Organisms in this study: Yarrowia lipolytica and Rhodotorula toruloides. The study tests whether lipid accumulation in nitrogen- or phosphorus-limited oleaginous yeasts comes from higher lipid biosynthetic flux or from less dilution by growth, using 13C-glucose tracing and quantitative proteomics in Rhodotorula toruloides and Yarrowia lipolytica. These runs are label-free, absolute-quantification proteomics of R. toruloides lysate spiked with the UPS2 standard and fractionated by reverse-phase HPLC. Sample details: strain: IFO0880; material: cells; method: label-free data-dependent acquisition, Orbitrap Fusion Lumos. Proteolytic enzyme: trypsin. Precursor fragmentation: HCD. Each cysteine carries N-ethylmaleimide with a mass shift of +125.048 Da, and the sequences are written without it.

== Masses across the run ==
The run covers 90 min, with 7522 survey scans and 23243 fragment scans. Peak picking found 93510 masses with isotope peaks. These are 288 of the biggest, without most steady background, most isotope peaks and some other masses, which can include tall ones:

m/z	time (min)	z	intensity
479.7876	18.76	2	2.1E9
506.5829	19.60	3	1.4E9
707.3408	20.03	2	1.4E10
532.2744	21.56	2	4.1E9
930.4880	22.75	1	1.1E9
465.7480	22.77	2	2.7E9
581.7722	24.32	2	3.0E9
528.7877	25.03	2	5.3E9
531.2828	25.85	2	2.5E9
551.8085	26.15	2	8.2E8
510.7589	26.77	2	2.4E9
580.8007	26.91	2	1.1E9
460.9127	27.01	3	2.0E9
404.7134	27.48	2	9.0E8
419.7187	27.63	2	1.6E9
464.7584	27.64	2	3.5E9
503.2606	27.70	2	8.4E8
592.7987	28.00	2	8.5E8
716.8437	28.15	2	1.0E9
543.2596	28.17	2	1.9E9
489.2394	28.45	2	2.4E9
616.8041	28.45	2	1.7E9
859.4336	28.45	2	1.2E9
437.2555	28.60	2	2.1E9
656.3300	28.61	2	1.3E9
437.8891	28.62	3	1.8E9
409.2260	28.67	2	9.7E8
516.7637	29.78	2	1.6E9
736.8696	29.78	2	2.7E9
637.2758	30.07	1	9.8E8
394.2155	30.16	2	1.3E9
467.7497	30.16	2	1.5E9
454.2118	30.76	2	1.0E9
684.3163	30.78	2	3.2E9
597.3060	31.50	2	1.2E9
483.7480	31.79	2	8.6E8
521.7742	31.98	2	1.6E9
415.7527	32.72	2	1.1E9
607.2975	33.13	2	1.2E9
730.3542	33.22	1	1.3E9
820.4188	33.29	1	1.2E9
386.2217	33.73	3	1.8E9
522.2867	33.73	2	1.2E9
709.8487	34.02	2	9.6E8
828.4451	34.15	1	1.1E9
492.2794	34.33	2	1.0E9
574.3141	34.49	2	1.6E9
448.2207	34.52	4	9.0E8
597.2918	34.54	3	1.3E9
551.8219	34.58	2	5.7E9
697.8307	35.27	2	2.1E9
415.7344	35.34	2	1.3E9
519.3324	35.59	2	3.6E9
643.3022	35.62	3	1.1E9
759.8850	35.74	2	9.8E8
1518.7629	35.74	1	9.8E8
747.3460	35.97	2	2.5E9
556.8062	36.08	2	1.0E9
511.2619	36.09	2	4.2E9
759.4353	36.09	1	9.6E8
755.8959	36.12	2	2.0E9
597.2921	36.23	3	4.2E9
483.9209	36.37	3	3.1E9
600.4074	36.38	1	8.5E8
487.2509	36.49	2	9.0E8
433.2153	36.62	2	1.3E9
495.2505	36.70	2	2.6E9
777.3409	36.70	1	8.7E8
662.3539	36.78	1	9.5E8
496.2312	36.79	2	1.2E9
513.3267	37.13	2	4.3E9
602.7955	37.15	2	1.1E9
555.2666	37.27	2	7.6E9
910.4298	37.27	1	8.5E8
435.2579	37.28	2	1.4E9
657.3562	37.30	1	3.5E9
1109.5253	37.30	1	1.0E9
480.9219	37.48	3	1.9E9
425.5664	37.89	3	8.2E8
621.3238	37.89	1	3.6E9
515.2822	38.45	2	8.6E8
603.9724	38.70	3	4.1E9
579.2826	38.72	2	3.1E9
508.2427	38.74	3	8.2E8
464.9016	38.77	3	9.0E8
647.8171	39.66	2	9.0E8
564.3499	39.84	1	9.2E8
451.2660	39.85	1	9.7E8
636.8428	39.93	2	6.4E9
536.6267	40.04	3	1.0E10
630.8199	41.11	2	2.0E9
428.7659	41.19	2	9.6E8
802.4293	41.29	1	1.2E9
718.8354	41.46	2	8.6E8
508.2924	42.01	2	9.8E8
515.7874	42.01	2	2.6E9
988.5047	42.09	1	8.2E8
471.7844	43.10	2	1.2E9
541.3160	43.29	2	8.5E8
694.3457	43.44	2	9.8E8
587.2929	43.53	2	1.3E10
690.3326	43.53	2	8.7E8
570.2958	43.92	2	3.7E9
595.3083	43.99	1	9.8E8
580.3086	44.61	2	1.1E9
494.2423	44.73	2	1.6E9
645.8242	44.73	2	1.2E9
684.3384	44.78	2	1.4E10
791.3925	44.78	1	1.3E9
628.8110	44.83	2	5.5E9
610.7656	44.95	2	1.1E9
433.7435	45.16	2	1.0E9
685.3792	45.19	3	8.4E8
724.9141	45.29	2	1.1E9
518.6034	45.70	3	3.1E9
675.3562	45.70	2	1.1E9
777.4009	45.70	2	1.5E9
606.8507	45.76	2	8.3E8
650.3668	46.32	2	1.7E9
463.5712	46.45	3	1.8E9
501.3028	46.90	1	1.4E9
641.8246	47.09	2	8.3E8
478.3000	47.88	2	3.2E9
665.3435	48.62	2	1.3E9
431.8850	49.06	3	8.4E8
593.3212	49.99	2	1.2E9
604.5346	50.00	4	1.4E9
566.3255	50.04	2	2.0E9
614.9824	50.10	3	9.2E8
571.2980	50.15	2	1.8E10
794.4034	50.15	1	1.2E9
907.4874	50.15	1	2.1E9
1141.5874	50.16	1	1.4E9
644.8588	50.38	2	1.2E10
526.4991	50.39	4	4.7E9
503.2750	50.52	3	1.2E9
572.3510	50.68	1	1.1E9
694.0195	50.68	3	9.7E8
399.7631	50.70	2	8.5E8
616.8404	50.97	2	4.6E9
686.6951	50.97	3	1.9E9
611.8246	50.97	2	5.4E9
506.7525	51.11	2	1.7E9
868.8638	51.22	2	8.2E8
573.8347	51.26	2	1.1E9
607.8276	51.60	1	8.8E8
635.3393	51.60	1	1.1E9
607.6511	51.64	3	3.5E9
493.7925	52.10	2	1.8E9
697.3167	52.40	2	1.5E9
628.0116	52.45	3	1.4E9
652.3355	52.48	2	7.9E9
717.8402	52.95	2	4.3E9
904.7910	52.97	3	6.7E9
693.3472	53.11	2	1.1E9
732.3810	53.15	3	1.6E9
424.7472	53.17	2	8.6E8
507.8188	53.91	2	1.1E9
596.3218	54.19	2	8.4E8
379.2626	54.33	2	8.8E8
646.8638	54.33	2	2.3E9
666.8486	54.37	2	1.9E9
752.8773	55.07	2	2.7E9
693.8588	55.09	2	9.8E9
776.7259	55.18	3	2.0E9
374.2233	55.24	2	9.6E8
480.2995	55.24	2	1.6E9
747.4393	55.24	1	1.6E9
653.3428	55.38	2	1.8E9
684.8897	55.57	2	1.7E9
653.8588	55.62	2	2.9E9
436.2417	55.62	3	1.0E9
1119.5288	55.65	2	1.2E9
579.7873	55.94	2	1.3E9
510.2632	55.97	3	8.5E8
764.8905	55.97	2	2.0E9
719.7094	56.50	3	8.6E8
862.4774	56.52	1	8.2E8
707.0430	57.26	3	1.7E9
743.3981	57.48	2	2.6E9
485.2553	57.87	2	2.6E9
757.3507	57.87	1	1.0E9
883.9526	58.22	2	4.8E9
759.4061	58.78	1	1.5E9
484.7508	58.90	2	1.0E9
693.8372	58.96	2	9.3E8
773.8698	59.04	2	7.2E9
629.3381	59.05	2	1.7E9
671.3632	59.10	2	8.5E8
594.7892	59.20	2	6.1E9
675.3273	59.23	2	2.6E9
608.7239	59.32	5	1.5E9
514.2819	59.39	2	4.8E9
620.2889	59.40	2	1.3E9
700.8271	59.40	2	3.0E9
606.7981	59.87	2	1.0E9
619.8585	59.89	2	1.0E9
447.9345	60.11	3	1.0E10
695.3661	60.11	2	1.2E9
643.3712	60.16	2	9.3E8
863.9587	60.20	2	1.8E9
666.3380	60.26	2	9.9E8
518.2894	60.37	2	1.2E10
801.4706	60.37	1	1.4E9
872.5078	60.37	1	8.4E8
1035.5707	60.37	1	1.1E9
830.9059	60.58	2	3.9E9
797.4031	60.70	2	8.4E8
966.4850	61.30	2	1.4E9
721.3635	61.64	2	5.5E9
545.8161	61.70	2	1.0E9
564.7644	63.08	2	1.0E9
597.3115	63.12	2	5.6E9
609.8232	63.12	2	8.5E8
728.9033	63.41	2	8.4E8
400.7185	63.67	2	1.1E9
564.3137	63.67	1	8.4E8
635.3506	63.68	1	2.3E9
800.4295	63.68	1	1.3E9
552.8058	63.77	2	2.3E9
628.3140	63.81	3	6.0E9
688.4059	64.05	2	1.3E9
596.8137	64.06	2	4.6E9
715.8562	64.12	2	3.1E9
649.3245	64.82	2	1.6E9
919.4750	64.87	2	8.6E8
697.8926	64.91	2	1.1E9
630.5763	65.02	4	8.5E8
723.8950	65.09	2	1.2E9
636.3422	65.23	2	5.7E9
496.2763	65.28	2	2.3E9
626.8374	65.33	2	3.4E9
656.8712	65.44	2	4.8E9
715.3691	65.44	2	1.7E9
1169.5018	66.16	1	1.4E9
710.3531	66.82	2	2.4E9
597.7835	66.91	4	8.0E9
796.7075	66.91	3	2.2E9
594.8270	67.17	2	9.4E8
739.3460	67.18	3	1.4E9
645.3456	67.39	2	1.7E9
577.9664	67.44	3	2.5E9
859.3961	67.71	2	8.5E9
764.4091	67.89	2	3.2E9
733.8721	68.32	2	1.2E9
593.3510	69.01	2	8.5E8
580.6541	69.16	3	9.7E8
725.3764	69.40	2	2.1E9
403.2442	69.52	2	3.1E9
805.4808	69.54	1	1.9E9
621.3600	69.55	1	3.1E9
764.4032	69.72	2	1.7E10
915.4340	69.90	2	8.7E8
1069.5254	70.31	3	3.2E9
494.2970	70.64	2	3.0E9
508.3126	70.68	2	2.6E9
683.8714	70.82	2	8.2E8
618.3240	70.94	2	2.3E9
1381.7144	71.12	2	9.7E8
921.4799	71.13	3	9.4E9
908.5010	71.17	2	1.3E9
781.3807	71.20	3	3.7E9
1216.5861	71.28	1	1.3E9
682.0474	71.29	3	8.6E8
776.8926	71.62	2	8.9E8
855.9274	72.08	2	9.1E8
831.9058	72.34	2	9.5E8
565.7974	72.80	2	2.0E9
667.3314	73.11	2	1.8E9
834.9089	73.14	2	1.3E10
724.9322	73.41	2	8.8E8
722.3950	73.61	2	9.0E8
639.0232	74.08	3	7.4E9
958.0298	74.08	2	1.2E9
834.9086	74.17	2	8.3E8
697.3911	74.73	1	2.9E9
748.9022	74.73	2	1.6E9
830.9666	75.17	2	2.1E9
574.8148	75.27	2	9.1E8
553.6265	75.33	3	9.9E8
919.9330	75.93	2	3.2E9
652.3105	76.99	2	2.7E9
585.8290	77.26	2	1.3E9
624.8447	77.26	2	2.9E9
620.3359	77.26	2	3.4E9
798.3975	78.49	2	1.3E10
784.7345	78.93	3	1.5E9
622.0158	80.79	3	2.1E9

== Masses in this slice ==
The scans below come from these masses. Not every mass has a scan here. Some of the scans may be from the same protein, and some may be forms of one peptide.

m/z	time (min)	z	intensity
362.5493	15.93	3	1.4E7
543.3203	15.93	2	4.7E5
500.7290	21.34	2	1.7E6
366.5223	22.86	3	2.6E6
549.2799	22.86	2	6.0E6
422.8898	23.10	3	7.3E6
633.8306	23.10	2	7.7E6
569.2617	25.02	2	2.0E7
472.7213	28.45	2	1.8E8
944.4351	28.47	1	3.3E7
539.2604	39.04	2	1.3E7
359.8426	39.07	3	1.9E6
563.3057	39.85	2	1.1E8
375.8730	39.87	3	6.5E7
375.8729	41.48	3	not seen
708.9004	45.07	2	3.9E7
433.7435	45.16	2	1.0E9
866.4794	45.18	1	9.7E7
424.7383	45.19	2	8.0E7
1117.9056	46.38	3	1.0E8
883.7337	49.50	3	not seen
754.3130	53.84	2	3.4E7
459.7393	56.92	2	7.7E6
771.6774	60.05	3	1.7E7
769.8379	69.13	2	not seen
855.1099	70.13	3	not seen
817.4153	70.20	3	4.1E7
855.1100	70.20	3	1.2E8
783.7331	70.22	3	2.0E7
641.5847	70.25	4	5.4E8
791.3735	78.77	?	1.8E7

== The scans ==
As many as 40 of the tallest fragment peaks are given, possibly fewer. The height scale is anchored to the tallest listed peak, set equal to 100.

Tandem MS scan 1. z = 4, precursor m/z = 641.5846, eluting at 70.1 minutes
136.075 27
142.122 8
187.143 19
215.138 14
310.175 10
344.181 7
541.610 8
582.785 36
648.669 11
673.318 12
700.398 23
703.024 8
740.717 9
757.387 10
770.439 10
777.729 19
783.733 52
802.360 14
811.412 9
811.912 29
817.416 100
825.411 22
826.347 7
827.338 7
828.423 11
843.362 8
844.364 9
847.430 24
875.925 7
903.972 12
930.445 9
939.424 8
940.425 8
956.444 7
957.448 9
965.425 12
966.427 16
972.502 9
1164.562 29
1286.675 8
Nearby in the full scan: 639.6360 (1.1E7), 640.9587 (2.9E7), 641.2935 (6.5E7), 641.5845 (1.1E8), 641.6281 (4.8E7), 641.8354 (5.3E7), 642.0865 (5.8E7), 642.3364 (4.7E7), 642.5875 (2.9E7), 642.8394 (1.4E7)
What each peak is:
| m/z | ion |
|---|---|
| 700.398 | y6 |
| 930.445 | y8 +DD |
| 1164.562 | y10 +PH |
| 582.785 | y10(2+) |
| 811.912 | y14(2+) |
| 541.610 | y14(3+) |
| 847.430 | y15(2+) +A |
| 903.972 | y16(2+) +L |
| 972.502 | y17(2+) +H |
| 648.669 | y17(3+) |
| 703.024 | y18(3+) +Y |
| 740.717 | y19(3+) +L |
| 783.733 | y20(3+) +E |
| 817.416 | y21(3+) +T |
| 215.138 | b2 +IT |
| 344.181 | b3 +E |
| 757.387 | b6 +LYH |
| 1286.675 | b11 |
| 187.143 | a2 |
| 136.075 | imm. Y |
Peptide call: ITELYHLAPTFLPHDDPQQLSK
Confidence: 99%
Another precursor seems to contribute: QSFHVDELYETFDYK (3+), giving y2 310.175, y5 673.318, y6 802.360, b7 843.362, b8 956.444, y7 965.425

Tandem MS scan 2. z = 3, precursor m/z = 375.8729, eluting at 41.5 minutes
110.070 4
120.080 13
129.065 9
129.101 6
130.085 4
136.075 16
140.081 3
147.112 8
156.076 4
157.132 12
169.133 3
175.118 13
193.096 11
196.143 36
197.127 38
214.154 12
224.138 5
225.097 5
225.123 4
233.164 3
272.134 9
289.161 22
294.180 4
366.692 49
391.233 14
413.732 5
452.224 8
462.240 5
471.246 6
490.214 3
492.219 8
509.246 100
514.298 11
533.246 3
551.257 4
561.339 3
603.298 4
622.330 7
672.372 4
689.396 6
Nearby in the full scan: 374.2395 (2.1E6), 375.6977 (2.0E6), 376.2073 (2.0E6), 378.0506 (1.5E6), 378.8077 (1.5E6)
What each peak is:
| m/z | ion |
|---|---|
| 147.112 | y1 +K |
| 294.180 | y2 +F |
| 391.233 | y3 +P |
| 561.339 | y5 +GI |
| 689.396 | y6 +Q |
| 413.732 | y7(2+) +H |
| 471.246 | y8(2+) +D |
| 129.101 | y1-H2O |
| 130.085 | y1-NH3 |
| 672.372 | y6-NH3 |
| 462.240 | y8-H2O(2+) |
| 157.132 | a2 |
| 110.070 | imm. H |
| 120.080 | imm. F |
Peptide call: ALDHQGIPFK
Confidence: 99%

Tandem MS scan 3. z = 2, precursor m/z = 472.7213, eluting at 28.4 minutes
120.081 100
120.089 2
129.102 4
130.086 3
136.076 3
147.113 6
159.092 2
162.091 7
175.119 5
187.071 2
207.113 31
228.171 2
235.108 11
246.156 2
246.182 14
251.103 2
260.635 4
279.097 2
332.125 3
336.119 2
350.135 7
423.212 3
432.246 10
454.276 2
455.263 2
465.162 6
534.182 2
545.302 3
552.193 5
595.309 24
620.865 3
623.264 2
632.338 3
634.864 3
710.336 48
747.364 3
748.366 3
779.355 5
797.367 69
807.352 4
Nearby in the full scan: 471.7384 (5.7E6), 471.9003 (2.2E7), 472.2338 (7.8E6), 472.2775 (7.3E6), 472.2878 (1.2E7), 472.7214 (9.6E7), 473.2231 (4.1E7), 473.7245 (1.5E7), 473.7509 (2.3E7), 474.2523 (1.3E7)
What each peak is:
| m/z | ion |
|---|---|
| 147.113 | y1 +K |
| 246.182 | y2 +V |
| 432.246 | y4 +GE |
| 595.309 | y5 +Y |
| 710.336 | y6 +D |
| 797.367 | y7 +S |
| 235.108 | b2 +FS |
| 350.135 | b3 +D |
| 129.102 | y1-H2O |
| 130.086 | y1-NH3 |
| 228.171 | y2-H2O |
| 779.355 | y7-H2O |
| 332.125 | b3-H2O |
| 207.113 | a2 |
| 187.071 | GE internal |
| 251.103 | DY-CO internal |
| 279.097 | DY internal |
| 336.119 | DYG internal |
| 465.162 | DYGE internal |
| 120.081 | imm. F |
| 136.076 | imm. Y |
Peptide call: FSDYGEVK
Confidence: 99%

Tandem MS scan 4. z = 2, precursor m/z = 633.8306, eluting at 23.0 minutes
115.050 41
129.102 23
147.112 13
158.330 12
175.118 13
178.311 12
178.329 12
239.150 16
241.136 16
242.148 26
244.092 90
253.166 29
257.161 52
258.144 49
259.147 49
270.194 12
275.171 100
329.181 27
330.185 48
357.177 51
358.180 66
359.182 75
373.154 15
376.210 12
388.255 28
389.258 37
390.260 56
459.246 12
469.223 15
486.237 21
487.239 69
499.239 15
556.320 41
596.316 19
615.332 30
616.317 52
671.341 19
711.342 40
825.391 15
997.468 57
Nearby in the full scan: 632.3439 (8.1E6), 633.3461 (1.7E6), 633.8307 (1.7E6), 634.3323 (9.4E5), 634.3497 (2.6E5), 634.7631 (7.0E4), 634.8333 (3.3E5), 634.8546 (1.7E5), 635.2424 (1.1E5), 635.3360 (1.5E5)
What each peak is:
| m/z | ion |
|---|---|
| 175.118 | y1 +R |
| 556.320 | y5 |
| 671.341 | y6 +D |
| 997.468 | y9 +PND |
| 499.239 | y9(2+) |
| 270.194 | b2 +IR |
| 596.316 | b5 +PND |
| 711.342 | b6 +D |
| 825.391 | b7 +N |
| 253.166 | b2-NH3 |
Peptide call: IRPNDDNPGLR
Confidence: 99%

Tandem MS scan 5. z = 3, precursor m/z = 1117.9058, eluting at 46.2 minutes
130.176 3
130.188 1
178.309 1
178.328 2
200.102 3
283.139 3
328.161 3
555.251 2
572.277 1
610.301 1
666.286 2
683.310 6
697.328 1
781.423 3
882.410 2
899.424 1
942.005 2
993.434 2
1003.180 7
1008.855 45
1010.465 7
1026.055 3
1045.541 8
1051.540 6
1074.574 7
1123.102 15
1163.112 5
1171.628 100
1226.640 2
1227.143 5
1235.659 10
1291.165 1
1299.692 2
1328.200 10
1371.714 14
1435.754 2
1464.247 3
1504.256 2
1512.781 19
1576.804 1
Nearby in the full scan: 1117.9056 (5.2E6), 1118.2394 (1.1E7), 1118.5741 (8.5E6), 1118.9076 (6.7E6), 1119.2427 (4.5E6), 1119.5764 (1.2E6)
What each peak is:
| m/z | ion |
|---|---|
| 942.005 | y16(2+) |
| 1026.055 | y18(2+) +PA |
| 1074.574 | y19(2+) +P |
| 1123.102 | y20(2+) +P |
| 1171.628 | y21(2+) +P |
| 1235.659 | y22(2+) +Q |
| 1299.692 | y23(2+) +Q |
| 1328.200 | y24(2+) +G |
| 1371.714 | y25(2+) +S |
| 1435.754 | y26(2+) +Q |
| 1464.247 | y27(2+) +G |
| 1512.781 | y28(2+) +P |
| 1008.855 | y28(3+) |
| 1576.804 | y29(2+) +Q |
| 1051.540 | y29(3+) |
| 200.102 | b2 +AQ |
| 328.161 | b3 +Q |
| 610.301 | b6 +PGQ |
| 697.328 | b7 +S |
| 882.410 | b9 +GQ |
| 1010.465 | b10 +Q |
| 1163.112 | y21-NH3(2+) |
| 1227.143 | y22-NH3(2+) |
| 1291.165 | y23-NH3(2+) |
| 1504.256 | y28-NH3(2+) |
| 993.434 | b10-NH3 |
| 283.139 | QPG internal |
| 555.251 | PGQSGQ internal |
Peptide call: AQQPGQSGQQPPPPAQAQQQQQAAFRPLNVR
Confidence: 90%

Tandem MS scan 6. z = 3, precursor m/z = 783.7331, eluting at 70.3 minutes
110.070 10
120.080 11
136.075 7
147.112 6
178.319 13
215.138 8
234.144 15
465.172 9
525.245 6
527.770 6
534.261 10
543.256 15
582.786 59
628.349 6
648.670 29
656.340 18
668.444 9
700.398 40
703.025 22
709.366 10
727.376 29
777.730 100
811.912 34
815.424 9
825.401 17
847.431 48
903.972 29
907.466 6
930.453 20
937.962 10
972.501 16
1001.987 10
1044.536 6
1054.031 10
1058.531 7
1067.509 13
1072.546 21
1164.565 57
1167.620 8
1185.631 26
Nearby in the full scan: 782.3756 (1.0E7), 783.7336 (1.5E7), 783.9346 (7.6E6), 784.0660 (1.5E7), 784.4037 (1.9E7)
Compared with scan 1, the neutral mass is about 214.13 Da lighter. The two peak together, so the shorter may have broken off the longer in the ion source. Shared peaks include scan 1's y10, y10(2+), y14(2+), y15(2+), y16(2+), y17(2+), y17(3+) and y18(3+). Moved by the same mass: that scan's b6 to 543.256 (b4 here), b11 to 1072.546 (b9 here).
What each peak is:
| m/z | ion |
|---|---|
| 147.112 | y1 +K |
| 234.144 | y2 +S |
| 700.398 | y6 |
| 815.424 | y7 +D |
| 930.453 | y8 +D |
| 1067.509 | y9 +H |
| 534.261 | y9(2+) |
| 1164.565 | y10 +P |
| 582.786 | y10(2+) |
| 811.912 | y14(2+) |
| 847.431 | y15(2+) +A |
| 903.972 | y16(2+) +L |
| 972.501 | y17(2+) +H |
| 648.670 | y17(3+) |
| 1054.031 | y18(2+) +Y |
| 703.025 | y18(3+) |
| 543.256 | b4 |
| 656.340 | b5 +L |
| 727.376 | b6 +A |
| 1072.546 | b9 +PTF |
| 1185.631 | b10 +L |
| 825.401 | b14(2+) |
| 937.962 | b16(2+) +PQ |
| 1001.987 | b17(2+) +Q |
| 1058.531 | b18(2+) +L |
| 525.245 | b4-H2O |
| 709.366 | b6-H2O |
| 907.466 | b8-H2O |
| 527.770 | b9-H2O(2+) |
| 1167.620 | b10-H2O |
| 215.138 | a2 |
| 628.349 | a5 |
| 777.730 | p-H2O(3+) |
| 465.172 | PHDD internal |
| 110.070 | imm. H |
| 120.080 | imm. F |
| 136.075 | imm. Y |
Peptide call: ELYHLAPTFLPHDDPQQLSK
Confidence: 99%

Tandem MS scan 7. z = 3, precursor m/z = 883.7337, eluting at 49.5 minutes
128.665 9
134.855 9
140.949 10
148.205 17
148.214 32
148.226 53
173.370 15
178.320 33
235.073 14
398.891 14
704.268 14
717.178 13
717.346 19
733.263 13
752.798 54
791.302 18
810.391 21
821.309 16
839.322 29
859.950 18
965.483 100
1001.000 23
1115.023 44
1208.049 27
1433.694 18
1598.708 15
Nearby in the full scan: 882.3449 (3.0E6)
What each peak is:
| m/z | ion |
|---|---|
| 1433.694 | y15 |
| 717.346 | y15(2+) |
| 810.391 | y17(2+) +SV |
| 965.483 | y20(2+) +PNV |
| 1001.000 | y21(2+) +A |
| 1115.023 | y22(2+) +C |
| 1208.049 | y24(2+) +GE |
| 235.073 | b2 +M[Oxidation]S |
Peptide call: M[Oxidation]SGECAPNVSVSVSTSHTTISGGGSR
Confidence: 90%

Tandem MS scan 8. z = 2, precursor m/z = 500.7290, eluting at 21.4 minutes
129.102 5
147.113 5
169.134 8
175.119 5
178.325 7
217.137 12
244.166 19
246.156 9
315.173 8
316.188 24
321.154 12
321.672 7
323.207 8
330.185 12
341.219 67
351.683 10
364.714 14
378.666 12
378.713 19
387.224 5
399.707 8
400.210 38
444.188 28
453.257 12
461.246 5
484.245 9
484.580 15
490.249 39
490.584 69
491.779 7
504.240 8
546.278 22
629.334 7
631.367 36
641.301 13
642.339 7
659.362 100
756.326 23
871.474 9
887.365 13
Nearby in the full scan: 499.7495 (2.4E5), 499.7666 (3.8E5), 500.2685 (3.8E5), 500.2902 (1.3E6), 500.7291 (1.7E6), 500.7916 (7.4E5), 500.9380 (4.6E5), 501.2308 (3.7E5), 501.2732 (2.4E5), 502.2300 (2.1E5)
What each peak is:
| m/z | ion |
|---|---|
| 175.119 | y1 +R |
| 246.156 | y2 +A |
| 504.240 | y4 +EE |
| 641.301 | y5 +H |
| 321.154 | y5(2+) |
| 756.326 | y6 +D |
| 378.666 | y6(2+) |
| 887.365 | y7 +M |
| 444.188 | y7(2+) |
| 217.137 | a2 |
Peptide call: IMDHEEAR
Confidence: 99%

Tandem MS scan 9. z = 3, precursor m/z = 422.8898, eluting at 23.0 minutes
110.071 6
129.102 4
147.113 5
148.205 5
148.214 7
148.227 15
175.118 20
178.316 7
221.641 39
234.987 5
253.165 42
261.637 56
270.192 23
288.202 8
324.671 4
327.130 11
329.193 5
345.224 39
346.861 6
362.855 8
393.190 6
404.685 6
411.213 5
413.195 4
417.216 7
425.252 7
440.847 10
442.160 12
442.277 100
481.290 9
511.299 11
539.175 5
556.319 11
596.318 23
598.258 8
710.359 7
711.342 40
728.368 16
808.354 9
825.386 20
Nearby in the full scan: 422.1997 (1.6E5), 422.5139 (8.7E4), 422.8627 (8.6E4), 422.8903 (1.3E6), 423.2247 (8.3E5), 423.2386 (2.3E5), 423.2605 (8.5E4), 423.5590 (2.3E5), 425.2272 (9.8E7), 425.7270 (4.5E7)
The same neutral mass as scan 4, in a different charge state and at about the same time. Shared peaks include that scan's b2, b5, b6, b7, y1 and y5.
What each peak is:
| m/z | ion |
|---|---|
| 175.118 | y1 +R |
| 288.202 | y2 +L |
| 345.224 | y3 +G |
| 442.277 | y4 +P |
| 221.641 | y4(2+) |
| 556.319 | y5 +N |
| 270.192 | b2 +IR |
| 481.290 | b4 +PN |
| 596.318 | b5 +D |
| 711.342 | b6 +D |
| 825.386 | b7 +N |
| 413.195 | b7(2+) |
| 425.252 | y4-NH3 |
| 253.165 | b2-NH3 |
| 808.354 | b7-NH3 |
| 404.685 | b7-NH3(2+) |
| 417.216 | p-NH3(3+) |
| 327.130 | PND internal |
| 442.160 | PNDD internal |
Peptide call: IRPNDDNPGLR
Confidence: 99%

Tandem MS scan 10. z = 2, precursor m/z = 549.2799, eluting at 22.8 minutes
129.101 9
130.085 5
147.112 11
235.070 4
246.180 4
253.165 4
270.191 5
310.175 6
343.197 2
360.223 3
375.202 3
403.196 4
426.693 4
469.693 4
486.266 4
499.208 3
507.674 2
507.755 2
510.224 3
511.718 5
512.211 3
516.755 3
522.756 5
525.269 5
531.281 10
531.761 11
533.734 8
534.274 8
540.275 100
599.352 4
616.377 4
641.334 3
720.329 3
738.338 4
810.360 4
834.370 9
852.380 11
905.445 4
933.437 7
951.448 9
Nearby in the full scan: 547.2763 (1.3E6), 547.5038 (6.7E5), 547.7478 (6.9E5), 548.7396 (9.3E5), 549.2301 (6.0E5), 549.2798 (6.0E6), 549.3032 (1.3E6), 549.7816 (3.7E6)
What each peak is:
| m/z | ion |
|---|---|
| 147.112 | y1 +K |
| 246.180 | y2 +V |
| 360.223 | y3 +N |
| 499.208 | y4 +D[Cation:Al] |
| 270.191 | b2 +LR |
| 486.266 | b4 +SE |
| 599.352 | b5 +I |
| 738.338 | b6 +D[Cation:Al] |
| 852.380 | b7 +N |
| 426.693 | b7(2+) |
| 951.448 | b8 +V |
| 129.101 | y1-H2O |
| 130.085 | y1-NH3 |
| 343.197 | y3-NH3 |
| 810.360 | y7-H2O |
| 253.165 | b2-NH3 |
| 720.329 | b6-H2O |
| 834.370 | b7-H2O |
| 933.437 | b8-H2O |
| 540.275 | p-H2O(2+) |
Peptide call: LRSEIDNVK, carrying an aluminium ion in place of three protons (+23.958 Da) at an undetermined site
Confidence: 90%

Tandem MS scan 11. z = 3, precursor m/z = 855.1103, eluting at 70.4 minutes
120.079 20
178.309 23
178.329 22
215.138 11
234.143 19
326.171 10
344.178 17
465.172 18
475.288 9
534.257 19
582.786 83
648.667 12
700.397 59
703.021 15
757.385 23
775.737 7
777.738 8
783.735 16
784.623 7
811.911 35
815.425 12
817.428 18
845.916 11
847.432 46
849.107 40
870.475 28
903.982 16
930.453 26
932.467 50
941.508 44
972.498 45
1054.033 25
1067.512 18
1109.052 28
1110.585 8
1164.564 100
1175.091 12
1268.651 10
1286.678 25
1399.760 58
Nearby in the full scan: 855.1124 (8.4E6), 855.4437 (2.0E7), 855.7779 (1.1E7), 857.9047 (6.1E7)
The same neutral mass as scan 1, in a different charge state and at about the same time. The peaks in common include that scan's y8, y10, y10(2+), y14(2+), y15(2+), y16(2+), y17(2+) and y20(3+).
What each peak is:
| m/z | ion |
|---|---|
| 234.143 | y2 +SK |
| 475.288 | y4 +QL |
| 700.397 | y6 +PQ |
| 815.425 | y7 +D |
| 930.453 | y8 +D |
| 1067.512 | y9 +H |
| 534.257 | y9(2+) |
| 1164.564 | y10 +P |
| 582.786 | y10(2+) |
| 811.911 | y14(2+) |
| 847.432 | y15(2+) +A |
| 903.982 | y16(2+) +L |
| 972.498 | y17(2+) +H |
| 1054.033 | y18(2+) +Y |
| 1110.585 | y19(2+) +L |
| 1175.091 | y20(2+) +E |
| 783.735 | y20(3+) |
| 215.138 | b2 +IT |
| 344.178 | b3 +E |
| 757.385 | b6 +LYH |
| 870.475 | b7 +L |
| 941.508 | b8 +A |
| 1286.678 | b11 +PTF |
| 1399.760 | b12 +L |
| 817.428 | b14(2+) +PH |
| 932.467 | b16(2+) +DD |
| 1109.052 | b19(2+) +PQQ |
| 326.171 | b3-H2O |
| 1268.651 | b11-H2O |
| 849.107 | p-H2O(3+) |
| 465.172 | PHDD internal |
| 120.079 | imm. F |
Peptide call: ITELYHLAPTFLPHDDPQQLSK
Confidence: 99%

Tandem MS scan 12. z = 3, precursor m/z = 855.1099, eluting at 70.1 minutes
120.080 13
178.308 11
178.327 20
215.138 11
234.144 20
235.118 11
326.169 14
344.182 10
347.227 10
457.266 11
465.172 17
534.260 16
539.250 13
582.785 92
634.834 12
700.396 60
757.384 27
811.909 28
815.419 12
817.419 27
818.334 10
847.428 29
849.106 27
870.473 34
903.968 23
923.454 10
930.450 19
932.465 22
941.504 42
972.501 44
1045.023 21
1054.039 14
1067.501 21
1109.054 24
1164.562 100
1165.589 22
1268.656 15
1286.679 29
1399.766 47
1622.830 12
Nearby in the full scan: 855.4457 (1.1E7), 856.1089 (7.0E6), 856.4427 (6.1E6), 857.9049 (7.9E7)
The same precursor as scan 11 and at about the same time. Recurring here: that scan's y9(2+), y10, y10(2+), y14(2+), y15(2+), y16(2+), y17(2+) and y18(2+).
What each peak is:
| m/z | ion |
|---|---|
| 234.144 | y2 +SK |
| 347.227 | y3 +L |
| 700.396 | y6 +PQQ |
| 815.419 | y7 +D |
| 930.450 | y8 +D |
| 1067.501 | y9 +H |
| 534.260 | y9(2+) |
| 1164.562 | y10 +P |
| 582.785 | y10(2+) |
| 1622.830 | y14 |
| 811.909 | y14(2+) |
| 847.428 | y15(2+) +A |
| 903.968 | y16(2+) +L |
| 972.501 | y17(2+) +H |
| 1054.039 | y18(2+) +Y |
| 817.419 | y21(3+) +TEL |
| 215.138 | b2 +IT |
| 344.182 | b3 +E |
| 457.266 | b4 +L |
| 757.384 | b6 +YH |
| 870.473 | b7 +L |
| 941.504 | b8 +A |
| 1286.679 | b11 +PTF |
| 1399.766 | b12 +L |
| 932.465 | b16(2+) |
| 1045.023 | b18(2+) +PQ |
| 1109.054 | b19(2+) +Q |
| 1165.589 | b20(2+) +L |
| 326.169 | b3-H2O |
| 1268.656 | b11-H2O |
| 634.834 | b11-H2O(2+) |
| 923.454 | b16-H2O(2+) |
| 849.106 | p-H2O(3+) |
| 235.118 | PH internal |
| 465.172 | PHDD internal |
| 120.080 | imm. F |
Peptide call: ITELYHLAPTFLPHDDPQQLSK
Confidence: 99%

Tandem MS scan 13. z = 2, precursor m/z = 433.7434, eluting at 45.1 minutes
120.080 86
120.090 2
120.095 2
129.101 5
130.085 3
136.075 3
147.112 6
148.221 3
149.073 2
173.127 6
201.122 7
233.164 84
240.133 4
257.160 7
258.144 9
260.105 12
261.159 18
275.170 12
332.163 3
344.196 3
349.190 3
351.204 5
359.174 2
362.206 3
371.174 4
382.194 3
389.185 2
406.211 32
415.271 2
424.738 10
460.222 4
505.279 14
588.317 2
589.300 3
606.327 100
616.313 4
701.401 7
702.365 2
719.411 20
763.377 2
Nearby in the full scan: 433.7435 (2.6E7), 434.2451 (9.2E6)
What each peak is:
| m/z | ion |
|---|---|
| 147.112 | y1 +K |
| 275.170 | y2 +Q |
| 406.211 | y3 +M |
| 505.279 | y4 +V |
| 606.327 | y5 +T |
| 719.411 | y6 +L |
| 261.159 | b2 +FL |
| 362.206 | b3 +T |
| 129.101 | y1-H2O |
| 130.085 | y1-NH3 |
| 257.160 | y2-H2O |
| 258.144 | y2-NH3 |
| 389.185 | y3-NH3 |
| 588.317 | y5-H2O |
| 589.300 | y5-NH3 |
| 701.401 | y6-H2O |
| 351.204 | y6-H2O(2+) |
| 344.196 | b3-H2O |
| 702.365 | b6-H2O |
| 233.164 | a2 |
| 424.738 | p-H2O(2+) |
| 173.127 | TV-CO internal |
| 201.122 | TV internal |
| 260.105 | MQ internal |
| 332.163 | TVM internal |
| 359.174 | VMQ internal |
| 460.222 | TVMQ internal |
| 120.080 | imm. F |
Peptide call: FLTVMQK
Confidence: 99%

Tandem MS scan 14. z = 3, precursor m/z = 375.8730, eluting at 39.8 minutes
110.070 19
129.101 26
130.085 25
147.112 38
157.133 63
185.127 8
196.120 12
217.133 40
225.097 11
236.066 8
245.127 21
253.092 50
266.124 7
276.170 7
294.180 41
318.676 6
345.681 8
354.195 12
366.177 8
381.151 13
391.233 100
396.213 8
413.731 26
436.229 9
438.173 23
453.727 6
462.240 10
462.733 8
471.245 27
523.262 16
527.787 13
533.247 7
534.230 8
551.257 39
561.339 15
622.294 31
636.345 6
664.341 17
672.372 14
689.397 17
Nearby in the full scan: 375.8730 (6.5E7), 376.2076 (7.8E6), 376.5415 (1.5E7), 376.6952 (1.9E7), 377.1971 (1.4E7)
Same precursor as scan 2, but 2 min earlier. Shared peaks include that scan's y1, y2, y3, y5, y6, y7(2+) and y8(2+).
What each peak is:
| m/z | ion |
|---|---|
| 147.112 | y1 +K |
| 294.180 | y2 +F |
| 391.233 | y3 +P |
| 196.120 | y3(2+) |
| 561.339 | y5 +GI |
| 689.397 | y6 +Q |
| 413.731 | y7(2+) +H |
| 471.245 | y8(2+) +D |
| 527.787 | y9(2+) +L |
| 185.127 | b2 +AL |
| 622.294 | b6 |
| 129.101 | y1-H2O |
| 130.085 | y1-NH3 |
| 276.170 | y2-H2O |
| 672.372 | y6-NH3 |
| 462.240 | y8-H2O(2+) |
| 462.733 | y8-NH3(2+) |
| 157.133 | a2 |
| 217.133 | PF-CO internal |
| 225.097 | DH-CO internal |
| 245.127 | PF internal |
| 253.092 | DH internal |
| 266.124 | HQ internal |
| 366.177 | LDH internal |
| 381.151 | DHQ internal |
| 436.229 | HQGI internal |
| 438.173 | DHQG internal |
| 110.070 | imm. H |
Peptide call: ALDHQGIPFK
Confidence: 99%

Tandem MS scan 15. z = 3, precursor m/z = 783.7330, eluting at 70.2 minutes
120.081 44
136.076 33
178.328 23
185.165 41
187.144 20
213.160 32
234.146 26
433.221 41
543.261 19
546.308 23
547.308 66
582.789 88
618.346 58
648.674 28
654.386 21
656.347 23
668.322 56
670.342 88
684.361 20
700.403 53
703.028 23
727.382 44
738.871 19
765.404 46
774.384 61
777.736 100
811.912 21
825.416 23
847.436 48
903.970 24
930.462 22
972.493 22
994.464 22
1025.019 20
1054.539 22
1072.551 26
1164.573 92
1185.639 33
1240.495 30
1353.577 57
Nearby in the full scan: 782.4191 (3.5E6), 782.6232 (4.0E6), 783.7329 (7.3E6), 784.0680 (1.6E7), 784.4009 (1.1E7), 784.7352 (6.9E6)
The same precursor as scan 6 and at about the same time. Shared peaks include scan 6's y10, y10(2+), y14(2+), y15(2+), y16(2+), y17(2+), y17(3+) and y18(3+).
What each peak is:
| m/z | ion |
|---|---|
| 234.146 | y2 +SK |
| 700.403 | y6 |
| 930.462 | y8 +DD |
| 1164.573 | y10 +PH |
| 582.789 | y10(2+) |
| 811.912 | y14(2+) |
| 847.436 | y15(2+) +A |
| 903.970 | y16(2+) +L |
| 972.493 | y17(2+) +H |
| 648.674 | y17(3+) |
| 703.028 | y18(3+) +Y |
| 543.261 | b4 |
| 656.347 | b5 +L |
| 727.382 | b6 +A |
| 1072.551 | b9 +PTF |
| 1185.639 | b10 +L |
| 825.416 | b14(2+) |
| 1054.539 | b9-H2O |
| 777.736 | p-H2O(3+) |
| 120.081 | imm. F |
| 136.076 | imm. Y |
Peptide call: ELYHLAPTFLPHDDPQQLSK
Confidence: 90%

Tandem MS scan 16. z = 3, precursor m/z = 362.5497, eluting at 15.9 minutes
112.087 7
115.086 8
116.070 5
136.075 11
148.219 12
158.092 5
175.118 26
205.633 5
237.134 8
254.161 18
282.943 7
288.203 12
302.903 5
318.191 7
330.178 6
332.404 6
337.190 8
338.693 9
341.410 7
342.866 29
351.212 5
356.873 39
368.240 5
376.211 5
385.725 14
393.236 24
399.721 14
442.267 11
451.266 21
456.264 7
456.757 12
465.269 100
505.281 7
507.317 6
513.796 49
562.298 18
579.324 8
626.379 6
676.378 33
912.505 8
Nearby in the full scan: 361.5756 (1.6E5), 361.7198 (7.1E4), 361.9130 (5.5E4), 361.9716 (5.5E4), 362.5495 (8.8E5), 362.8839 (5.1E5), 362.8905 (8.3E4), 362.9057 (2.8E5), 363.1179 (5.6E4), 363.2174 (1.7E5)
What each peak is:
| m/z | ion |
|---|---|
| 175.118 | y1 +R |
| 288.203 | y2 +L |
| 451.266 | y3 +Y |
| 579.324 | y4 +Q |
| 676.378 | y5 +P |
| 338.693 | y5(2+) |
| 465.269 | y7(2+) +PR |
| 254.161 | b2 +RP |
| 205.633 | b3(2+) +R |
| 507.317 | b4 +P |
| 318.191 | b5(2+) +Q |
| 399.721 | b6(2+) +Y |
| 456.264 | b7(2+) +L |
| 158.092 | y1-NH3 |
| 562.298 | y4-NH3 |
| 330.178 | y5-NH3(2+) |
| 912.505 | y7-NH3 |
| 456.757 | y7-NH3(2+) |
| 237.134 | b2-NH3 |
| 393.236 | b3-NH3 |
| 356.873 | p-NH3(3+) |
| 351.212 | PRP internal |
| 112.087 | imm. R-NH3 |
| 136.075 | imm. Y |
Peptide call: RPRPQYLR
Confidence: 99%

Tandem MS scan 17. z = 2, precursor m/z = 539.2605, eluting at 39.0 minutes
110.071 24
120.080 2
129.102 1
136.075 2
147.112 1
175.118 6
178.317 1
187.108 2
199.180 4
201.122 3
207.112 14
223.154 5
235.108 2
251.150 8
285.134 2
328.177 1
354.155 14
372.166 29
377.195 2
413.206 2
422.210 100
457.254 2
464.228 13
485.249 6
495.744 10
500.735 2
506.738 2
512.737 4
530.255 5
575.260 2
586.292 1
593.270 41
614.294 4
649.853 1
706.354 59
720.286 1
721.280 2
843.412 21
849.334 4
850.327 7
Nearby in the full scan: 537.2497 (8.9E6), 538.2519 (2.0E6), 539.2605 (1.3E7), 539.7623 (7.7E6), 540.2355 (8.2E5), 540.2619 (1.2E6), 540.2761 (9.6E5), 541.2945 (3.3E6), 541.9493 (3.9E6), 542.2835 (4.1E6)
What each peak is:
| m/z | ion |
|---|---|
| 175.118 | y1 +R |
| 377.195 | y3 +MA |
| 464.228 | y4 +S |
| 593.270 | y5 +E |
| 706.354 | y6 +L |
| 843.412 | y7 +H |
| 422.210 | y7(2+) |
| 495.744 | y8(2+) +F |
| 235.108 | b2 +SF |
| 372.166 | b3 +H |
| 485.249 | b4 +L |
| 614.294 | b5 +E |
| 575.260 | y5-H2O |
| 413.206 | y7-H2O(2+) |
| 354.155 | b3-H2O |
| 207.112 | a2 |
| 457.254 | a4 |
| 530.255 | p-H2O(2+) |
| 223.154 | HL-CO internal |
| 251.150 | HL internal |
| 285.134 | FH internal |
| 110.071 | imm. H |
| 120.080 | imm. F |
Peptide call: SFHLESMAR
Confidence: 99%

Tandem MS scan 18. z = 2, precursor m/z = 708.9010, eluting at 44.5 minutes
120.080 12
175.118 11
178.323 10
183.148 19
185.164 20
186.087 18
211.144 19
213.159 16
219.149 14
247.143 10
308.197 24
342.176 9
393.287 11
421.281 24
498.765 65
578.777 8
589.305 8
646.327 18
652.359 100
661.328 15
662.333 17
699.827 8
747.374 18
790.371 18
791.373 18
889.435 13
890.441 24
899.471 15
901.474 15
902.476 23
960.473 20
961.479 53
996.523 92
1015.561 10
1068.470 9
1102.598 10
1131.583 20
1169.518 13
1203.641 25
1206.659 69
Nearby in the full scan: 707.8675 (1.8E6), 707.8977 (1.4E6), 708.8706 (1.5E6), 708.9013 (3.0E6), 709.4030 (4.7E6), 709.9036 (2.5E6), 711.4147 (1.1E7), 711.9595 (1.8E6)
What each peak is:
| m/z | ion |
|---|---|
| 175.118 | y1 +R |
| 899.471 | y9 |
| 996.523 | y10 +P |
| 498.765 | y10(2+) |
| 1206.659 | y12 +PL |
| 652.359 | y13(2+) +P |
| 211.144 | b2 +LP |
| 308.197 | b3 +P |
| 421.281 | b4 +L |
| 183.148 | a2 |
| 393.287 | a4 |
Peptide call: LPPLPPGQTAQAAR
Confidence: 90%
Another precursor seems to contribute: ANVGIAVEGATDAAR (2+), giving b2 186.087, b4 342.176, y7 661.328, y8 790.371, y9 889.435, y10 960.473

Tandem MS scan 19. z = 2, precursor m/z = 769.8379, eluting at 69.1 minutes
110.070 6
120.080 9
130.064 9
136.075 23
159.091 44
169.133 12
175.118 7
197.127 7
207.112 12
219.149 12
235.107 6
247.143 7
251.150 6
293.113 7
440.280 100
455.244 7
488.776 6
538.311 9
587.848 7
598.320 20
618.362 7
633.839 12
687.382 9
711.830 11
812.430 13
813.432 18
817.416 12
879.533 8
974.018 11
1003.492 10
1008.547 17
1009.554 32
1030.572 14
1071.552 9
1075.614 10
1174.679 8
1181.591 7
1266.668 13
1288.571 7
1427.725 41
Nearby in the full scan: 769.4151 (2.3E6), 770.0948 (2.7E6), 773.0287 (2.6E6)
What each peak is:
| m/z | ion |
|---|---|
| 175.118 | y1 +R |
| 817.416 | y8 |
| 1003.492 | y9 +W |
| 1288.571 | y11 +GC |
| 598.320 | y6-NH3 |
| 136.075 | imm. Y |
| 159.091 | imm. W |
Peptide call: YSGCWSDLVNGGR
Confidence: 90%

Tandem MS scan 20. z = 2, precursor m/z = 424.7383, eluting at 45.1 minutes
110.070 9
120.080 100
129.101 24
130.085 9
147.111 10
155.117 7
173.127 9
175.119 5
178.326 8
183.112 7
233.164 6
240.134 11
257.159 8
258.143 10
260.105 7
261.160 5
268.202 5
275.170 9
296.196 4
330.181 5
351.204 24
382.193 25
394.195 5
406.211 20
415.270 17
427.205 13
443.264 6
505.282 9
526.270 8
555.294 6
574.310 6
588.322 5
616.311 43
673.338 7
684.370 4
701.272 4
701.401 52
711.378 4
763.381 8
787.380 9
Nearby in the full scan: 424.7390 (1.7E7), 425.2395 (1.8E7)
Compared with scan 13, the neutral mass is about 18.01 Da lighter. Shared peaks include scan 13's b2, y1, y2, y3 and y4. Shifted by that mass: scan 13's y5 to 588.322, y6 to 701.401.
What each peak is:
| m/z | ion |
|---|---|
| 147.111 | y1 +K |
| 275.170 | y2 +Q |
| 406.211 | y3 +M |
| 505.282 | y4 +V |
| 588.322 | y5 +T[Dehydrated] |
| 701.401 | y6 +L |
| 351.204 | y6(2+) |
| 261.160 | b2 +FL |
| 443.264 | b4 +T[Dehydrated]V |
| 574.310 | b5 +M |
| 129.101 | y1-H2O |
| 130.085 | y1-NH3 |
| 257.159 | y2-H2O |
| 258.143 | y2-NH3 |
| 684.370 | y6-NH3 |
| 233.164 | a2 |
| 415.270 | a4 |
| 155.117 | T[Dehydrated]V-CO internal |
| 183.112 | T[Dehydrated]V internal |
| 260.105 | MQ internal |
| 296.196 | LT[Dehydrated]V internal |
| 120.080 | imm. F |
Peptide call: FLT[Dehydrated]VMQK
Confidence: 90%

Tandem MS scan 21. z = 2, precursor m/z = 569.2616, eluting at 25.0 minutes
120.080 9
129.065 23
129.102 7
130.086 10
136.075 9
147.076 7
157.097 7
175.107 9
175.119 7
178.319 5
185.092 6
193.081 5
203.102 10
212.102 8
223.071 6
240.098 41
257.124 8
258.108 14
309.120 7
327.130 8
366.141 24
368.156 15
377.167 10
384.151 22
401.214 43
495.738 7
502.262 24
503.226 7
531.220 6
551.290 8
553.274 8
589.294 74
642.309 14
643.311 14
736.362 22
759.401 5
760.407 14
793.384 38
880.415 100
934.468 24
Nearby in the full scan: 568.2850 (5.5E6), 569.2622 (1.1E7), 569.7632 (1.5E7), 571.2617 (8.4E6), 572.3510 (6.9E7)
What each peak is:
| m/z | ion |
|---|---|
| 175.119 | y1 +R |
| 401.214 | y3 +PE |
| 502.262 | y4 +T |
| 589.294 | y5 +S |
| 736.362 | y6 +F |
| 793.384 | y7 +G |
| 880.415 | y8 +S |
| 258.108 | b2 +EQ |
| 495.738 | y9-H2O(2+) |
| 240.098 | b2-H2O |
| 327.130 | b3-H2O |
| 384.151 | b4-H2O |
| 531.220 | b5-H2O |
| 120.080 | imm. F |
Peptide call: EQSGFSTPER
Confidence: 99%

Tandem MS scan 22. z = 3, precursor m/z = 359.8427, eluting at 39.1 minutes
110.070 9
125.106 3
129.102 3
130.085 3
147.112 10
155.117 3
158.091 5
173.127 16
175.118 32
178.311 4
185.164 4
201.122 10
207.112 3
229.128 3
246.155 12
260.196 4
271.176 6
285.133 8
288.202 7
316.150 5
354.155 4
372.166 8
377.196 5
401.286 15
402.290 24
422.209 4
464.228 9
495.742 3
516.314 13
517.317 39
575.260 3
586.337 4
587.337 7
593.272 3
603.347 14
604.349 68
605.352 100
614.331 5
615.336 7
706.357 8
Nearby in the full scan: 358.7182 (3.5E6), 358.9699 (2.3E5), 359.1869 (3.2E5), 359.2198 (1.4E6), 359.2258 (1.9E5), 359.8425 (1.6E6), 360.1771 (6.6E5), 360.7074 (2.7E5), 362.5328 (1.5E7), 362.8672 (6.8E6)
Same neutral mass as scan 17, at another charge and at about the same time. Shared peaks include scan 17's b3, y1, y3, y4, y5, y6, y7(2+) and y8(2+).
What each peak is:
| m/z | ion |
|---|---|
| 175.118 | y1 +R |
| 246.155 | y2 +A |
| 377.196 | y3 +M |
| 464.228 | y4 +S |
| 593.272 | y5 +E |
| 706.357 | y6 +L |
| 422.209 | y7(2+) +H |
| 495.742 | y8(2+) +F |
| 372.166 | b3 +SFH |
| 158.091 | y1-NH3 |
| 229.128 | y2-NH3 |
| 575.260 | y5-H2O |
| 354.155 | b3-H2O |
| 207.112 | a2 |
| 110.070 | imm. H |
Peptide call: SFHLESMAR
Confidence: 99%

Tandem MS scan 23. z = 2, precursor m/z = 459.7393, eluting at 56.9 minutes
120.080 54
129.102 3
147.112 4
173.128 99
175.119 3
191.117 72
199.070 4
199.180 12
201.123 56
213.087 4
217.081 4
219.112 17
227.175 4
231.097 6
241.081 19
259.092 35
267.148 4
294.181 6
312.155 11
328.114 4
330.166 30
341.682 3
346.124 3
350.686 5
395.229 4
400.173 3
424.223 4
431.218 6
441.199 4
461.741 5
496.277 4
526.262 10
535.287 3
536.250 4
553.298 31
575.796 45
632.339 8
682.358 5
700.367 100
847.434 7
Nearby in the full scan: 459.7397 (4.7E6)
What each peak is:
| m/z | ion |
|---|---|
| 147.112 | y1 +K |
| 294.181 | y2 +F |
| 395.229 | y3 +T |
| 496.277 | y4 +T |
| 553.298 | y5 +G |
| 700.367 | y6 +F |
| 350.686 | y6(2+) |
| 847.434 | y7 +F |
| 424.223 | y7(2+) |
| 219.112 | b2 +AF |
| 129.102 | y1-H2O |
| 535.287 | y5-H2O |
| 682.358 | y6-H2O |
| 341.682 | y6-H2O(2+) |
| 191.117 | a2 |
| 120.080 | imm. F |
Peptide call: AFFGTTFK
Confidence: 99%

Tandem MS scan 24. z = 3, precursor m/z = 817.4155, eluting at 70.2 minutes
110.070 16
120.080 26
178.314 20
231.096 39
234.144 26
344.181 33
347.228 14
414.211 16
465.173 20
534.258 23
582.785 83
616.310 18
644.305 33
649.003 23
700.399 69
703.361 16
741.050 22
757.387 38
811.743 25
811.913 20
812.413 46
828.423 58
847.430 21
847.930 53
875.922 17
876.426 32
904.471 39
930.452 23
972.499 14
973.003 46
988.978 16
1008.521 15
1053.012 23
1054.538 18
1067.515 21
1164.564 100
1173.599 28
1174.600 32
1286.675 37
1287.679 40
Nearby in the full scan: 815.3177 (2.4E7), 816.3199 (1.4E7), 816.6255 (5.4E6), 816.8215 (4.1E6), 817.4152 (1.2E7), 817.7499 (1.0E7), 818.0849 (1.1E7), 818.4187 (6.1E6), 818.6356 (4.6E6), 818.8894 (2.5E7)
Relative to scan 6, the neutral mass is about 101.05 Da heavier. The two peak together, so the shorter may have broken off the longer in the ion source. The peaks in common include scan 6's y8, y9, y9(2+), y10, y10(2+), y14(2+), y15(2+) and y17(2+). Moved by the same mass: scan 6's b4 to 644.305 (b5 here), b5 to 757.387 (b6 here), b6 to 828.423 (b7 here), b9 to 1173.599 (b10 here), b10 to 1286.675 (b11 here).
What each peak is:
| m/z | ion |
|---|---|
| 234.144 | y2 +SK |
| 347.228 | y3 +L |
| 700.399 | y6 +PQQ |
| 930.452 | y8 +DD |
| 1067.515 | y9 +H |
| 534.258 | y9(2+) |
| 1164.564 | y10 +P |
| 582.785 | y10(2+) |
| 811.913 | y14(2+) |
| 847.430 | y15(2+) +A |
| 972.499 | y17(2+) +HL |
| 231.096 | b2 +TE |
| 344.181 | b3 +L |
| 644.305 | b5 +YH |
| 757.387 | b6 +L |
| 828.423 | b7 +A |
| 1173.599 | b10 +PTF |
| 1286.675 | b11 +L |
| 875.922 | b15(2+) |
| 1008.521 | b9-H2O |
| 616.310 | a5 |
| 811.743 | p-NH3(3+) |
| 414.211 | LYH internal |
| 465.173 | PHDD internal |
| 110.070 | imm. H |
| 120.080 | imm. F |
| 876.426 | b15(2+) 13C |
| 1174.600 | b10 13C |
| 1287.679 | b11 13C |
Peptide call: TELYHLAPTFLPHDDPQQLSK
Confidence: 99%

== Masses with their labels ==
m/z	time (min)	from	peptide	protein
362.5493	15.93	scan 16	RPRPQYLR	FGENESH: predicted gene_1.535 protein (A0A0K3C4U7)
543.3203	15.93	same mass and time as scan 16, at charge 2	RPRPQYLR	FGENESH: predicted gene_1.535 protein (A0A0K3C4U7)
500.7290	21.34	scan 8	IMDHEEAR	RHTO0S06e05842g1_1 (A0A061AX20)
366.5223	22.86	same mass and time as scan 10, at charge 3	LRSEIDNVK with an aluminium ion in place of three protons (+23.958 Da); the site is not settled	KRT1 of Homo sapiens (or a close relative), a contaminant
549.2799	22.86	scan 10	LRSEIDNVK and an aluminium ion in place of three protons (+23.958 Da), position not fixed by the fragments	KRT1 of Homo sapiens (or a close relative), a contaminant
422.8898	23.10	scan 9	IRPNDDNPGLR	Uncharacterized protein (A0A0K3CH61)
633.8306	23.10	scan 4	IRPNDDNPGLR	Uncharacterized protein (A0A0K3CH61)
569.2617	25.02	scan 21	EQSGFSTPER	BY PROTMAP: gi|472588572|gb|EMS26044.1| paired amphipathic helix protein Sin3a [Rhodosporidium toruloides NP11] gi|647396361|emb|CDR38474.1| RHTO0S03e09912g1_1 [Rhodosporidium toruloides] (A0A0K3CBT2)
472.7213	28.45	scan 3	FSDYGEVK	FGENESH: predicted gene_8.422 protein (A0A0K3CNF1)
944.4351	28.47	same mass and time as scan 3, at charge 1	FSDYGEVK	FGENESH: predicted gene_8.422 protein (A0A0K3CNF1)
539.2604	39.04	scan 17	SFHLESMAR	BY PROTMAP: gi|472588572|gb|EMS26044.1| paired amphipathic helix protein Sin3a [Rhodosporidium toruloides NP11] gi|647396361|emb|CDR38474.1| RHTO0S03e09912g1_1 [Rhodosporidium toruloides] (A0A0K3CBT2)
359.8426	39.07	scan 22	SFHLESMAR	BY PROTMAP: gi|472588572|gb|EMS26044.1| paired amphipathic helix protein Sin3a [Rhodosporidium toruloides NP11] gi|647396361|emb|CDR38474.1| RHTO0S03e09912g1_1 [Rhodosporidium toruloides] (A0A0K3CBT2)
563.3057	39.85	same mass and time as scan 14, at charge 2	ALDHQGIPFK	BY PROTMAP: gi|472588572|gb|EMS26044.1| paired amphipathic helix protein Sin3a [Rhodosporidium toruloides NP11] gi|647396361|emb|CDR38474.1| RHTO0S03e09912g1_1 [Rhodosporidium toruloides] (A0A0K3CBT2)
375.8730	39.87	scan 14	ALDHQGIPFK	BY PROTMAP: gi|472588572|gb|EMS26044.1| paired amphipathic helix protein Sin3a [Rhodosporidium toruloides NP11] gi|647396361|emb|CDR38474.1| RHTO0S03e09912g1_1 [Rhodosporidium toruloides] (A0A0K3CBT2)
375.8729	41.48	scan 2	ALDHQGIPFK	BY PROTMAP: gi|472588572|gb|EMS26044.1| paired amphipathic helix protein Sin3a [Rhodosporidium toruloides NP11] gi|647396361|emb|CDR38474.1| RHTO0S03e09912g1_1 [Rhodosporidium toruloides] (A0A0K3CBT2)
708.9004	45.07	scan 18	LPPLPPGQTAQAAR	BY PROTMAP: gi|472588572|gb|EMS26044.1| paired amphipathic helix protein Sin3a [Rhodosporidium toruloides NP11] gi|647396361|emb|CDR38474.1| RHTO0S03e09912g1_1 [Rhodosporidium toruloides] (A0A0K3CBT2)
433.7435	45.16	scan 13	FLTVMQK	RHTO0S06e05842g1_1 (A0A061AX20)
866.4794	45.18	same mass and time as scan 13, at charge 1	FLTVMQK	RHTO0S06e05842g1_1 (A0A061AX20)
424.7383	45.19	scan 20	FLT[Dehydrated]VMQK	RHTO0S06e05842g1_1 (A0A061AX20)
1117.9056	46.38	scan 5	AQQPGQSGQQPPPPAQAQQQQQAAFRPLNVR	BY PROTMAP: gi|472588572|gb|EMS26044.1| paired amphipathic helix protein Sin3a [Rhodosporidium toruloides NP11] gi|647396361|emb|CDR38474.1| RHTO0S03e09912g1_1 [Rhodosporidium toruloides] (A0A0K3CBT2)
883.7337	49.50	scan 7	M[Oxidation]SGECAPNVSVSVSTSHTTISGGGSR	KRT1 of Homo sapiens (or a close relative), a contaminant
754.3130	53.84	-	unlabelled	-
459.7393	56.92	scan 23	AFFGTTFK	Uncharacterized protein (A0A0K3CH61)
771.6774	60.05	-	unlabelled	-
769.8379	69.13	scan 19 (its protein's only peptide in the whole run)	YSGCWSDLVNGGR	WSC domain-containing protein (A0A2S9ZZT0) (rests on one peptide)
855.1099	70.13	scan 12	ITELYHLAPTFLPHDDPQQLSK	FGENESH: predicted gene_1.535 protein (A0A0K3C4U7)
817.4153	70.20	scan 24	TELYHLAPTFLPHDDPQQLSK	FGENESH: predicted gene_1.535 protein (A0A0K3C4U7)
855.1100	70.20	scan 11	ITELYHLAPTFLPHDDPQQLSK	FGENESH: predicted gene_1.535 protein (A0A0K3C4U7)
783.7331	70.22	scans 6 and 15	ELYHLAPTFLPHDDPQQLSK	FGENESH: predicted gene_1.535 protein (A0A0K3C4U7)
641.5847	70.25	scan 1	ITELYHLAPTFLPHDDPQQLSK	FGENESH: predicted gene_1.535 protein (A0A0K3C4U7)
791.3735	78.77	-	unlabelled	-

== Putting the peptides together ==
- Scans 1, 6, 11, 12, 15, 16 and 24: 4 peptides of FGENESH: predicted gene_1.535 protein (FGENESH: predicted gene_1.535, A0A0K3C4U7). These scans cover residues 42-63 and 78-85 of its 261 residues.
- Scans 2, 5, 14, 17, 18, 21 and 22: 5 peptides of BY PROTMAP: gi|472588572|gb|EMS26044.1| paired amphipathic helix protein Sin3a [Rhodosporidium toruloides NP11] gi|647396361|emb|CDR38474.1| RHTO0S03e09912g1_1 [Rhodosporidium toruloides] (FGENESH: predicted gene_1.462, A0A0K3CBT2). These scans cover residues 45-75, 226-239, 750-758, 862-871 and 963-972 of its 1487 residues.
- Scans 4, 9 and 23: 2 peptides of Uncharacterized protein (FGENESH: predicted gene_4.163, A0A0K3CH61). These scans cover residues 70-80 and 373-380 of its 429 residues.
- Scans 7 and 10: 2 peptides of Keratin, type II cytoskeletal 1 (KRT1, P04264, Homo sapiens), a common contaminant. These scans cover residues 408-416 and 493-518 of its 644 residues.
- Scans 8, 13 and 20: 2 peptides of RHTO0S06e05842g1_1 (FGENESH: predicted gene_3.416, A0A061AX20). These scans cover residues 36-42 and 109-116 of its 129 residues.